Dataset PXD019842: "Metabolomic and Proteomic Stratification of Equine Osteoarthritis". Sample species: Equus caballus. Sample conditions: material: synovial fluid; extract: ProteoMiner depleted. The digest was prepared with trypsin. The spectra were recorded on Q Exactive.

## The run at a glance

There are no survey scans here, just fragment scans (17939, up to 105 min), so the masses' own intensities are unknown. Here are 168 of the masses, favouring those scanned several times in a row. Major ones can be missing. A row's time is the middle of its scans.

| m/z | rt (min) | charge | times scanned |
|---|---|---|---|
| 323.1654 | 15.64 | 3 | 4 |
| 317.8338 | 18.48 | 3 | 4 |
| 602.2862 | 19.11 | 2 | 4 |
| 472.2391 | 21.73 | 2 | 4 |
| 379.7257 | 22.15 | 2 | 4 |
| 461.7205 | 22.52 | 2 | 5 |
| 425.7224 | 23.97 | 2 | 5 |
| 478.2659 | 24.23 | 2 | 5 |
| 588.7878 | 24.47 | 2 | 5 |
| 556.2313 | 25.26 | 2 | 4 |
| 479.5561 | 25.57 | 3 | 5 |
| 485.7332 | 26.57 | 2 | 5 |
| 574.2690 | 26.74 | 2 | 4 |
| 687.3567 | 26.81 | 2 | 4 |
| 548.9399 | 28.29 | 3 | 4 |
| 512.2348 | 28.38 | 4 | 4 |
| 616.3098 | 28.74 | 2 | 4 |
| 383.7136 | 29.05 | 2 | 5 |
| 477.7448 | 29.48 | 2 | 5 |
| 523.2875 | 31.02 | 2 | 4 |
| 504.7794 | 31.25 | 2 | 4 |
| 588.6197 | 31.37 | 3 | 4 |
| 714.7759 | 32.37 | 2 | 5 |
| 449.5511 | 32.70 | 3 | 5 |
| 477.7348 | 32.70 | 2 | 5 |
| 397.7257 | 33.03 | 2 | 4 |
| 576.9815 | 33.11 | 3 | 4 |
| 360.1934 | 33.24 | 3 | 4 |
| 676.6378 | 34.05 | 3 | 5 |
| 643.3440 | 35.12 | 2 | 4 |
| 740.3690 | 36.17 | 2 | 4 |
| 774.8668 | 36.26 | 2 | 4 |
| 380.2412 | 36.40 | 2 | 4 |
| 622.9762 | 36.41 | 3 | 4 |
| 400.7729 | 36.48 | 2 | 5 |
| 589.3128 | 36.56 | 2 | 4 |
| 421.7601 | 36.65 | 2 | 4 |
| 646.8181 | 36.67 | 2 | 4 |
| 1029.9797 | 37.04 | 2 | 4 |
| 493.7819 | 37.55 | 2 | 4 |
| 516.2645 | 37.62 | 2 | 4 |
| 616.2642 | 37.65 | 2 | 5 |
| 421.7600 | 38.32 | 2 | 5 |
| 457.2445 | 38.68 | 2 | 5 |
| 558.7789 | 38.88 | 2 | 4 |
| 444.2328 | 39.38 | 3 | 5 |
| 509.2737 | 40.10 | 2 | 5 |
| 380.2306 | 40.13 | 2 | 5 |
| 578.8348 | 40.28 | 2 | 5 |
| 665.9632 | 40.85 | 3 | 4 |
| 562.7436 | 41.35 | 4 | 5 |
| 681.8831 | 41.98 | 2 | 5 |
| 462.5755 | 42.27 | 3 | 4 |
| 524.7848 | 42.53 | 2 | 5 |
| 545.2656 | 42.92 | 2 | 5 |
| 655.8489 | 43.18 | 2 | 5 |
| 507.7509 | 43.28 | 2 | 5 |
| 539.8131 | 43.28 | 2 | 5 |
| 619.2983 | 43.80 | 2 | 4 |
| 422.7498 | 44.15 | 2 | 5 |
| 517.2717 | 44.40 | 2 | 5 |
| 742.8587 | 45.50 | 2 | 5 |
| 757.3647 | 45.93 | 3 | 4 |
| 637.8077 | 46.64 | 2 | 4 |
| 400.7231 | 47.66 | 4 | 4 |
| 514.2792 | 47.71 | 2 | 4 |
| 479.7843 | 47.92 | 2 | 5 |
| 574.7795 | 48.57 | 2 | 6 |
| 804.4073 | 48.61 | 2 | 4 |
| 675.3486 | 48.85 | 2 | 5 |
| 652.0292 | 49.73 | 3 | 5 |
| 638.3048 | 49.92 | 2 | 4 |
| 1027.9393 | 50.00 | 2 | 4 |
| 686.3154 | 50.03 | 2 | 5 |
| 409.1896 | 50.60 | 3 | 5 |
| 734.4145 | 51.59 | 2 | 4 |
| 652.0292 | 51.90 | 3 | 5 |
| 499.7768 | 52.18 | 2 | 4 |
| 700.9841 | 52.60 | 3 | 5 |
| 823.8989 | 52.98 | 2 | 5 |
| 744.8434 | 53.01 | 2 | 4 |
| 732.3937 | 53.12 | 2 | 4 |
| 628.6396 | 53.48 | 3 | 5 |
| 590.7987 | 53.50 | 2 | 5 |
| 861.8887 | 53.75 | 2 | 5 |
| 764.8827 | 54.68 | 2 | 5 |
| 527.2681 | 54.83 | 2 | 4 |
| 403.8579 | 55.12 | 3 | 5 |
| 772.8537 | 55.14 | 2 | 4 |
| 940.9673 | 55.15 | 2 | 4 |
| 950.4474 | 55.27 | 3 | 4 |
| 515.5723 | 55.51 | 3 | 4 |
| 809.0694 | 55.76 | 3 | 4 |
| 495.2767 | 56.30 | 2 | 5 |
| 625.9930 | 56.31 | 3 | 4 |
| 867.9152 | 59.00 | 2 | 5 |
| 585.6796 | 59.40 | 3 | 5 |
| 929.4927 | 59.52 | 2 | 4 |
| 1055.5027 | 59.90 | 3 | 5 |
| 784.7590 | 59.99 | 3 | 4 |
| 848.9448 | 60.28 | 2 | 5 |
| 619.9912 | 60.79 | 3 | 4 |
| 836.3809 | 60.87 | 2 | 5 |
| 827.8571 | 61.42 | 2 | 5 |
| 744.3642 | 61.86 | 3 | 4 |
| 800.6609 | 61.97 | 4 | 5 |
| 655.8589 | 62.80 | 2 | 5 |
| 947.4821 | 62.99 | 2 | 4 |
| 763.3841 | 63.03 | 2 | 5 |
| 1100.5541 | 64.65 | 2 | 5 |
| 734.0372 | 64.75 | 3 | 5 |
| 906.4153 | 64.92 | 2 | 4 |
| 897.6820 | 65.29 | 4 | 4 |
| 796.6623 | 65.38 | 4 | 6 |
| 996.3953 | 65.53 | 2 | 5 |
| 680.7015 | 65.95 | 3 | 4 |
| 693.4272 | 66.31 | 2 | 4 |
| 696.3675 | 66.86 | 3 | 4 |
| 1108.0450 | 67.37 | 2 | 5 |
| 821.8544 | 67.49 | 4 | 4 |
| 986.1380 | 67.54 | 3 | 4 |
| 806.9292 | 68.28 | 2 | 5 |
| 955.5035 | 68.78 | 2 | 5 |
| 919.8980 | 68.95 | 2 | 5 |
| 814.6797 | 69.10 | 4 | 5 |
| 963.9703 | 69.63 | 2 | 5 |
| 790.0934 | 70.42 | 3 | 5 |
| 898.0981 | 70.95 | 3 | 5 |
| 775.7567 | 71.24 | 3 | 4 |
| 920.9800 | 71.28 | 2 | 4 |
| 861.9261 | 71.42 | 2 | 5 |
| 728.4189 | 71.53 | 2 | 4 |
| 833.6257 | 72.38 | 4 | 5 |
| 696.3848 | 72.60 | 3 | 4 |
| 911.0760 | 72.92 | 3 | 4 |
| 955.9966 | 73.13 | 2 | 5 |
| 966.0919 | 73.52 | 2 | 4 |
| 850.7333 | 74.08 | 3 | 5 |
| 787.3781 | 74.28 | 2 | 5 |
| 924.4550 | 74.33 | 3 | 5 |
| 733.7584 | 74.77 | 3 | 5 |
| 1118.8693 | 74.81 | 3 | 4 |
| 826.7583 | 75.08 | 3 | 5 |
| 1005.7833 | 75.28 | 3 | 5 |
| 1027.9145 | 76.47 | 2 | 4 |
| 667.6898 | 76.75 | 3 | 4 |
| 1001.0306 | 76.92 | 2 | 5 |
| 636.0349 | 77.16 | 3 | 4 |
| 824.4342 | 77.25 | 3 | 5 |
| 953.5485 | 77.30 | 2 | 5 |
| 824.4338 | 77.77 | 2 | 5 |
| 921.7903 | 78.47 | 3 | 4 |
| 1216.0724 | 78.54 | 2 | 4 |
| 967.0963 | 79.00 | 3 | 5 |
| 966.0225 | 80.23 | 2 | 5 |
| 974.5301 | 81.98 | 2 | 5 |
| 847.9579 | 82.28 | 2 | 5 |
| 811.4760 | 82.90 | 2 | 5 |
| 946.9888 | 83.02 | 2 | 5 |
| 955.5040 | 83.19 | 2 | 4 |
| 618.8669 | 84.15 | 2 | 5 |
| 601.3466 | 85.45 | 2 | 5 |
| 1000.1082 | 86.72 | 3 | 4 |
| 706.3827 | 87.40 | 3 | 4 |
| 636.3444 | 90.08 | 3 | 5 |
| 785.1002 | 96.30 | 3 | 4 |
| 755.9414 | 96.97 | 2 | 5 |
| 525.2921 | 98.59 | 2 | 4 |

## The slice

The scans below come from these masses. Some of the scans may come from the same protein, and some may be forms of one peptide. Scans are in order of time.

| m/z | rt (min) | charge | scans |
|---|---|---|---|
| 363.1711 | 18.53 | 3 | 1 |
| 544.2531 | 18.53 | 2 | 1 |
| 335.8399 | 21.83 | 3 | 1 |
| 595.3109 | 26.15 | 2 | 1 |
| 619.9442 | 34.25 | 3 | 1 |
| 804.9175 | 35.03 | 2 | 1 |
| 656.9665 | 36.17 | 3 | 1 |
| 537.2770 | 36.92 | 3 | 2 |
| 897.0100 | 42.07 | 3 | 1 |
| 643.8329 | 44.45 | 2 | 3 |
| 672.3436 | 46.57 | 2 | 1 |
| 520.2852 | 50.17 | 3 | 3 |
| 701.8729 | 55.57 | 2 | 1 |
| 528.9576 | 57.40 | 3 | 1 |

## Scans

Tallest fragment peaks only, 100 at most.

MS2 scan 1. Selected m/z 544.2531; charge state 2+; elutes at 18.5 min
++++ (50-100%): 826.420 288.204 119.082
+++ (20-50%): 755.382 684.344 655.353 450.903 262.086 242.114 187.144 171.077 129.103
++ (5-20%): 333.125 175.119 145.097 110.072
Best match: TC[Carbamidomethyl]AAGSHDLR (prob. 99%)
Interpreted peaks: 110.072: Imm-H, 175.119: y1+, 262.086: b2+, 288.204: y2+, 333.125: b3+, 684.344: y6+, 755.382: y7+, 826.420: y8+

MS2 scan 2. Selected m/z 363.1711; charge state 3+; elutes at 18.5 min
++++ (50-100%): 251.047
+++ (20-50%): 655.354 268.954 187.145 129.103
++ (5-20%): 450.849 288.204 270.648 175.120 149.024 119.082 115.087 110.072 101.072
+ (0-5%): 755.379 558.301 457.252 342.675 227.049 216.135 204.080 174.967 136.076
Same neutral mass as scan 1, in a different charge state and at about the same time. Recurring here: scan 1's y1+, y2+ and y7+.
Best match: TC[Carbamidomethyl]AAGSHDLR (prob. 99%)
Interpreted peaks: 110.072: Imm-H, 175.120: y1+, 270.648: y4++, 288.204: y2+, 342.675: y6++, 755.379: y7+

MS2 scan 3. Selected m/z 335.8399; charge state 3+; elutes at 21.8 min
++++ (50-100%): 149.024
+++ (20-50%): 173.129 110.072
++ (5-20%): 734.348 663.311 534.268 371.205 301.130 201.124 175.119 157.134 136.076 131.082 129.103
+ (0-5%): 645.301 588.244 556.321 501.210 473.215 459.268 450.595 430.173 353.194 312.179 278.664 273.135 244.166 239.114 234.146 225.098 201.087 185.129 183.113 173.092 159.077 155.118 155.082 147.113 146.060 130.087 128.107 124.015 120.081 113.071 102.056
Best match: ASLAEYHSK (prob. 99%)
Interpreted peaks: 102.056: Imm-E, 110.072: Imm-H, 129.103: y1-H2O+, 130.087: y1-NH3+, 131.082: a2+, 136.076: Imm-Y, 147.113: y1+, 159.077: b2+, 234.146: y2+, 244.166: a3+, 353.194: y3-H2O+, 371.205: y3+, 430.173: int. EYH, 501.210: int. AEYH, 534.268: y4+, 645.301: y5-H2O+, 663.311: y5+, 734.348: y6+

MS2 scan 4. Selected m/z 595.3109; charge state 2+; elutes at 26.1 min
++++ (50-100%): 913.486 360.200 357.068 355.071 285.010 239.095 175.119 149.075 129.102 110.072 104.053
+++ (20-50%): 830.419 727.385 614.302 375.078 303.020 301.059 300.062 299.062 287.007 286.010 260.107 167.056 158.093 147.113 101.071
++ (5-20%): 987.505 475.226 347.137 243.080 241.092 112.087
Best match: MQSVLRDNAR (prob. 99%)
Interpreted peaks: 101.071: Imm-Q, 104.053: Imm-M, 112.087: Imm-R-NH3, 158.093: y1-NH3+, 175.119: y1+, 243.080: b2-NH3+, 260.107: b2+, 347.137: b3+, 360.200: y3+, 475.226: y4+, 614.302: y5-NH3+, 727.385: y6-NH3+, 830.419: b7+, 913.486: y8-NH3+

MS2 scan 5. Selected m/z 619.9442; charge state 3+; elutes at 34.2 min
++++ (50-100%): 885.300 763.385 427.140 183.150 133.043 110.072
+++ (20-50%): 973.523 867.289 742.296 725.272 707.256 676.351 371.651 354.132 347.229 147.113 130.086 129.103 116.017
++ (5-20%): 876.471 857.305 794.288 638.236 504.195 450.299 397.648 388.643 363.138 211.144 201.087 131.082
Best match: C[Carbamidomethyl]EHPNSC[Carbamidomethyl]PLSAEESIK (prob. 99%)
Interpreted peaks: 110.072: Imm-H, 129.103: y1-H2O+, 130.086: y1-NH3+, 133.043: a1+, 147.113: y1+, 183.150: int. PL-CO, 201.087: int. AE, 211.144: int. PL, 347.229: y3+, 354.132: b6-H2O++, 363.138: b6++, 427.140: b3+, 638.236: b5+, 676.351: y6+, 707.256: b6-H2O+, 725.272: b6+, 763.385: y7+, 857.305: a7+, 867.289: b7-H2O+, 876.471: y8+, 885.300: b7+, 973.523: y9+

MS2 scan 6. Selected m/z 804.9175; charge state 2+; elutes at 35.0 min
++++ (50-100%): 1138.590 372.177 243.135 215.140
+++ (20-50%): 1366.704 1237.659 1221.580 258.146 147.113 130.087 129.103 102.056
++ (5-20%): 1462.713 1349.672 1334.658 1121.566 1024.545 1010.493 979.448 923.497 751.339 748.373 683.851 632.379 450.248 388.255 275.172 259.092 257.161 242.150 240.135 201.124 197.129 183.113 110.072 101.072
Best match: LEEVNTYRTDLQK (prob. 99%)
Interpreted peaks: 101.072: Imm-Q, 102.056: Imm-E, 129.103: y1-H2O+, 130.087: y1-NH3+, 147.113: y1+, 215.140: a2+, 242.150: int. LQ, 243.135: b2+, 257.161: y2-H2O+, 258.146: y2-NH3+, 259.092: int. EE, 275.172: y2+, 372.177: b3+, 388.255: y3+, 683.851: y11++, 748.373: y12++, 923.497: y7+, 1024.545: y8+, 1121.566: y9-NH3+, 1138.590: y9+, 1221.580: b10+, 1237.659: y10+, 1334.658: b11+, 1349.672: y11-NH3+, 1366.704: y11+, 1462.713: b12+

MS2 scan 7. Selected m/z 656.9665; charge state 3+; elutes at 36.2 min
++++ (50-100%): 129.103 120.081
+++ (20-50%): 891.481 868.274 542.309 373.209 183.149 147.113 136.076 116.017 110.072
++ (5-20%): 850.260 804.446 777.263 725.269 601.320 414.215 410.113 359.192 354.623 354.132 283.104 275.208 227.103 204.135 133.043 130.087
Best match: C[Pyro-carbamidomethyl]EHPNSC[Carbamidomethyl]PLSAEESIKK (prob. 40%) / none of these (prob. 60%)
Interpreted peaks: 110.072: Imm-H, 116.017: a1+, 129.103: y1-H2O+, 130.087: y1-NH3+, 133.043: Imm-C(cam), 147.113: y1+, 275.208: y2+, 354.623: b6++, 410.113: b3+, 542.309: y10-H2O++, 804.446: y7+, 850.260: b7-H2O+, 868.274: b7+, 891.481: y8+

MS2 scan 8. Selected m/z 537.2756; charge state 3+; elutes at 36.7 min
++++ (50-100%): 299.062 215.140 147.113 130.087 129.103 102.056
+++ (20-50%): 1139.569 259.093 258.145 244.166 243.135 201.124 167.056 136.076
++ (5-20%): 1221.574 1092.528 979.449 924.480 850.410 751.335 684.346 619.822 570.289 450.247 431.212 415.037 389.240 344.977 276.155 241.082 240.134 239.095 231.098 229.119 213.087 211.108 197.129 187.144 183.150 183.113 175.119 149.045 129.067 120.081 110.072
Relative to scan 6, this peptide measures about 0.98 Da heavier. Recurring here: scan 6's b2+, b10+ and y1+. Moved by the same mass, divided by the ion's charge: scan 6's y2+ to 276.155, y3+ to 389.240, y7+ to 924.480, y9+ to 1139.569, y11++ to 684.346.
Best match: LEEVNTYRTDLQ[Deamidated]K (prob. 99%)
Interpreted peaks: 102.056: Imm-E, 129.103: y1-H2O+, 130.087: y1-NH3+, 136.076: Imm-Y, 147.113: y1+, 215.140: a2+, 243.135: b2+, 258.145: y2-H2O+, 276.155: y2+, 389.240: y3+, 570.289: y9++, 619.822: y10++, 684.346: y11++, 924.480: y7+, 1139.569: y9+, 1221.574: b10+

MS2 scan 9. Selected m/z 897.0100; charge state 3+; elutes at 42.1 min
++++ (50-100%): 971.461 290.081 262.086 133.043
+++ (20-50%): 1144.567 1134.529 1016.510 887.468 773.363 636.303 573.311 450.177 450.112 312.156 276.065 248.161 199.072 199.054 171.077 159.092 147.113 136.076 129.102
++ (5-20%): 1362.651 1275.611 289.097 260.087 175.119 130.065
Best match: C[Carbamidomethyl]EC[Carbamidomethyl]DEGWSGDAC[Carbamidomethyl]QYPTHC[Carbamidomethyl]DLTK (prob. 90%)
Interpreted peaks: 129.102: y1-H2O+, 133.043: a1+, 136.076: Imm-Y, 147.113: y1+, 159.092: Imm-W, 248.161: y2+, 260.087: int. SGD, 262.086: a2+, 276.065: int. C[Carbamidomethyl]D, 289.097: int. C[Carbamidomethyl]Q, 290.081: b2+, 450.112: b3+, 636.303: y5+, 773.363: y6+, 971.461: y8+, 1134.529: y9+
Probable second peptide in the scan: DTLTSMQESQVAQQAR [z=2] - 175.119: y1+, 573.311: y5+, 887.468: y8+, 1016.510: y9+, 1144.567: y10+, 1275.611: y11+, 1362.651: y12+

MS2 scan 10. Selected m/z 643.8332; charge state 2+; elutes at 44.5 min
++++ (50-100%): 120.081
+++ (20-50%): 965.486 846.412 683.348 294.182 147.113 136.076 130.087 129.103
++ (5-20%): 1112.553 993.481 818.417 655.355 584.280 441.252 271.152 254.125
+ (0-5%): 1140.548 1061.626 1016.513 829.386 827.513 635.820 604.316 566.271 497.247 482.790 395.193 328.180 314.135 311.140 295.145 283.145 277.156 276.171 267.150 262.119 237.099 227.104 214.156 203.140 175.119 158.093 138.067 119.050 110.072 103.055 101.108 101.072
Best match: NRPESVYFFK (prob. 99%)
Interpreted peaks: 101.108: Imm-K, 120.081: Imm-F, 129.103: y1-H2O+, 130.087: y1-NH3+, 136.076: Imm-Y, 147.113: y1+, 227.104: int. PE, 254.125: b2-NH3+, 267.150: int. FF-CO, 271.152: b2+, 276.171: y2-H2O+, 277.156: y2-NH3+, 283.145: int. YF-CO, 294.182: y2+, 295.145: int. FF, 311.140: int. YF, 314.135: int. PES, 441.252: y3+, 497.247: b4+, 566.271: b5-H2O+, 584.280: b5+, 604.316: y4+, 655.355: a6+, 683.348: b6+, 818.417: a7+, 829.386: b7-NH3+, 846.412: b7+, 965.486: a8+, 993.481: b8+, 1016.513: y8+, 1112.553: a9+, 1140.548: b9+

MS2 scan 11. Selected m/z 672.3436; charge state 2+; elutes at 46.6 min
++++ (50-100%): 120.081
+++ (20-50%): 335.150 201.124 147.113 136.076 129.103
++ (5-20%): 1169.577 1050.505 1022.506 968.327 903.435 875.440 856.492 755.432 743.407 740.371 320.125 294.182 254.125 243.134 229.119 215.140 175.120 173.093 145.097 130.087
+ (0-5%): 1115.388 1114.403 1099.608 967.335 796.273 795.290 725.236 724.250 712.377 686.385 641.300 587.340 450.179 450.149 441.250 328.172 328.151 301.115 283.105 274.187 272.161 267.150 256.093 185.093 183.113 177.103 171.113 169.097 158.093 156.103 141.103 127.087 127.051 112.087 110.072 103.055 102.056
Relative to scan 10, this peptide measures about 57.02 Da heavier. Shared peaks include that scan's y1+, y2+ and y3+. Moved by the same mass: scan 10's b2+ to 328.172, b5+ to 641.300, b6+ to 740.371, b7+ to 903.435, b8+ to 1050.505.
Best match: [Carbamidomethyl]-NRPESVYFFK (prob. 50%) / NRPE[Carbamidomethyl]SVYFFK (prob. 15%) / none of these (prob. 35%)
Same sequence; the site is what is uncertain.
Interpreted peaks, taking the likeliest candidate: 102.056: Imm-E, 112.087: Imm-R-NH3, 120.081: Imm-F, 129.103: y1-H2O+, 130.087: y1-NH3+, 136.076: Imm-Y, 147.113: y1+, 294.182: y2+, 328.172: b2+, 441.250: y3+, 641.300: b5+, 712.377: a6+, 740.371: b6+, 875.440: a7+, 903.435: b7+, 1022.506: a8+, 1050.505: b8+

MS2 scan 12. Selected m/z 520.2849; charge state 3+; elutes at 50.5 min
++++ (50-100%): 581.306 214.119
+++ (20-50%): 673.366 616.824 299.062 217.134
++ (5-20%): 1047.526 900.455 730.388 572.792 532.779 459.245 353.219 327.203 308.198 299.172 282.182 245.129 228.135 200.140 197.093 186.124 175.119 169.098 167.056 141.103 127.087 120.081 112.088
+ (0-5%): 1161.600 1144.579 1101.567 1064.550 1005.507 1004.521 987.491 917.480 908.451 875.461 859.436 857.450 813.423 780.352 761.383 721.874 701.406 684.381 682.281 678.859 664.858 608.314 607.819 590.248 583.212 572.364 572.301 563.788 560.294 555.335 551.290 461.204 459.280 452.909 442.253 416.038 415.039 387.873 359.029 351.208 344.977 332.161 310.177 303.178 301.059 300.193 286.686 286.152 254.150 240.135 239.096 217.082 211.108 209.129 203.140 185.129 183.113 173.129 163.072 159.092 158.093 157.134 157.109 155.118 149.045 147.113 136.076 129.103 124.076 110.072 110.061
Best match: VNLAPFSEELRQR (prob. 99%)
Interpreted peaks: 112.088: Imm-R-NH3, 120.081: Imm-F, 141.103: int. AP-CO, 157.109: y1-H2O+, 157.134: int. LA-CO, 158.093: y1-NH3+, 169.098: int. AP, 175.119: y1+, 185.129: int. LA, 186.124: a2+, 197.093: b2-NH3+, 200.140: int. NL-CO, 214.119: b2+, 217.082: int. SE, 217.134: int. PF-CO, 228.135: int. NL, 245.129: int. PF, 282.182: int. LAP, 286.152: y2-NH3+, 286.686: y4++, 299.172: int. NLA, 303.178: y2+, 310.177: b3-NH3+, 327.203: b3+, 332.161: int. PFS, 351.208: y5++, 442.253: y3-NH3+, 459.245: y7++, 459.280: y3+, 461.204: int. PFSE, 532.779: y8++, 555.335: y4-NH3+, 572.301: y9-H2O++, 572.364: y4+, 572.792: y9-NH3++, 581.306: y9++, 590.248: int. PFSEE, 607.819: y10-H2O++, 608.314: y10-NH3++, 616.824: y10++, 664.858: y11-NH3++, 673.366: y11++, 684.381: y5-NH3+, 701.406: y5+, 721.874: y12-NH3++, 730.388: y12++, 813.423: y6-NH3+, 900.455: y7-NH3+, 917.480: y7+, 1047.526: y8-NH3+, 1064.550: y8+, 1144.579: y9-NH3+, 1161.600: y9+

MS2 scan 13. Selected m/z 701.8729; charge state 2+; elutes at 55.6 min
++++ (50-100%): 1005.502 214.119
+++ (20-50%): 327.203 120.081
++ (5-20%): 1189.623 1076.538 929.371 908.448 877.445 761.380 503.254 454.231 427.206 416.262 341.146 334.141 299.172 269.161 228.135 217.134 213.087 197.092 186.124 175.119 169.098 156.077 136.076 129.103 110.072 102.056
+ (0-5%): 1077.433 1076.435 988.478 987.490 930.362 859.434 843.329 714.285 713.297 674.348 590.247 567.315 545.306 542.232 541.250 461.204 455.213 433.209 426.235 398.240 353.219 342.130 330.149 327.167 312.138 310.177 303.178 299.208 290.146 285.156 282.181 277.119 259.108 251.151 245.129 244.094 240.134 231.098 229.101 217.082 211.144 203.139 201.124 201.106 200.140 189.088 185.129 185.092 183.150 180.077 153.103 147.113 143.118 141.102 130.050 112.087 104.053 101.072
Against scan 12, the neutral mass is about 156.10 Da lighter. The peaks in common include that scan's b2+ and b3+. Shifted by that mass: scan 12's y3+ to 303.178 (y2+ here), y4+ to 416.262 (y3+ here), y5+ to 545.306 (y4+ here), y7+ to 761.380 (y6+ here), y8+ to 908.448 (y7+ here).
Best match: VNLAPFSEELRQ (prob. 99%)
Interpreted peaks: 101.072: Imm-Q, 102.056: Imm-E, 112.087: Imm-R-NH3, 120.081: Imm-F, 130.050: y1-NH3+, 141.102: int. AP-CO, 169.098: int. AP, 185.129: int. LA, 186.124: a2+, 189.088: int. SE-CO, 197.092: b2-NH3+, 200.140: int. NL-CO, 214.119: b2+, 217.082: int. SE, 217.134: int. PF-CO, 228.135: int. NL, 245.129: int. PF, 282.181: int. LAP, 299.172: int. NLA, 299.208: a3+, 303.178: y2+, 310.177: b3-NH3+, 327.203: b3+, 398.240: b4+, 416.262: y3+, 461.204: int. PFSE, 503.254: y8++, 545.306: y4+, 590.247: int. PFSEE, 674.348: y5+, 761.380: y6+, 908.448: y7+, 988.478: y8-NH3+, 1005.502: y8+, 1076.538: y9+, 1189.623: y10+

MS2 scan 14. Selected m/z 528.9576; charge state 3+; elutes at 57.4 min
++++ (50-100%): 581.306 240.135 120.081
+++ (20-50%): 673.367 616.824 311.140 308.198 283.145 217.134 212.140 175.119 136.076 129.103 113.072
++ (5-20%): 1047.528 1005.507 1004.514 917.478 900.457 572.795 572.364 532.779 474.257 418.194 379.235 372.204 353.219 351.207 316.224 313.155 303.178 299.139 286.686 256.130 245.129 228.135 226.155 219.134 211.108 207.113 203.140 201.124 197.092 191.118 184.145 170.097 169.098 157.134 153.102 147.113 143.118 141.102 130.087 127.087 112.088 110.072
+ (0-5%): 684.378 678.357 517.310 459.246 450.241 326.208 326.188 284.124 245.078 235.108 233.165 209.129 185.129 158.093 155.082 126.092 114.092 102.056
Against scan 12, the neutral mass is about 26.02 Da heavier. The peaks in common include scan 12's y4++, y5++, y7+, y7++, y8++, y9++, y10++ and y11++. Moved by the same mass: scan 12's b2+ to 240.135, b3+ to 353.219.
Best match: [Delta:H(2)C(2)]-VNLAPFSEELRQR (prob. 90%)
Interpreted peaks: 102.056: Imm-E, 112.088: Imm-R-NH3, 120.081: Imm-F, 126.092: b1+, 141.102: int. AP-CO, 157.134: int. LA-CO, 158.093: y1-NH3+, 169.098: int. AP, 175.119: y1+, 185.129: int. LA, 207.113: int. FS-CO, 212.140: a2+, 217.134: int. PF-CO, 228.135: int. NL, 235.108: int. FS, 240.135: b2+, 245.129: int. PF, 286.686: y4++, 303.178: y2+, 351.207: y5++, 353.219: b3+, 450.241: y7-H2O++, 459.246: y7++, 532.779: y8++, 572.364: y4+, 572.795: y9-NH3++, 581.306: y9++, 616.824: y10++, 673.367: y11++, 684.378: y5-NH3+, 900.457: y7-NH3+, 917.478: y7+, 1047.528: y8-NH3+

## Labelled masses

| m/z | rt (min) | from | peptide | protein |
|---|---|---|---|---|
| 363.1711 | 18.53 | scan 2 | TC[Carbamidomethyl]AAGSHDLR | MINPP1 |
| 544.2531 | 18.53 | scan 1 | TC[Carbamidomethyl]AAGSHDLR | MINPP1 |
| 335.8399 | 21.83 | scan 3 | ASLAEYHSK | APOA1 |
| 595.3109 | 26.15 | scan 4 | MQSVLRDNAR | APOA4 |
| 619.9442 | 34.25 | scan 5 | C[Carbamidomethyl]EHPNSC[Carbamidomethyl]PLSAEESIK | ITGBL1 |
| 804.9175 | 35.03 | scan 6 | LEEVNTYRTDLQK | APOA4 |
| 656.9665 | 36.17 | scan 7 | C[Pyro-carbamidomethyl]EHPNSC[Carbamidomethyl]PLSAEESIKK (only a guess) | ITGBL1, if the peptide is right |
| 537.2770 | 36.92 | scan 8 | LEEVNTYRTDLQ[Deamidated]K | APOA4 |
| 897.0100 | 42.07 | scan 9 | C[Carbamidomethyl]EC[Carbamidomethyl]DEGWSGDAC[Carbamidomethyl]QYPTHC[Carbamidomethyl]DLTK | ITGBL1 |
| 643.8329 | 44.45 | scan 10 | NRPESVYFFK | SMB domain-containing protein (F6VTD3) |
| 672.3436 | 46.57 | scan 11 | [Carbamidomethyl]-NRPESVYFFK (uncertain) | SMB domain-containing protein (F6VTD3), if the peptide is right |
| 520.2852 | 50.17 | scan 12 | VNLAPFSEELRQR | APOA1 |
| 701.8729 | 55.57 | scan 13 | VNLAPFSEELRQ | APOA1 |
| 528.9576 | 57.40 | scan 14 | [Delta:H(2)C(2)]-VNLAPFSEELRQR | APOA1 |

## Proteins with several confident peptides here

- Scans 3, 12, 13 and 14: 3 peptides of Apolipoprotein A-I (APOA1, A0A9L0RR06). These scans cover residues 169-181 and 195-203 of its 251 residues.
- Scans 4, 6 and 8: 2 peptides of Apolipoprotein A-IV (APOA4, A0A5F5PEE6). These scans cover residues 66-78 and 164-173 of its 381 residues.
- Scans 5 and 9: 2 peptides of Integrin beta-like protein 1 (ITGBL1, A0A9L0SZM1). These scans cover residues 115-136 and 310-325 of its 494 residues. Scan 7 may belong here too.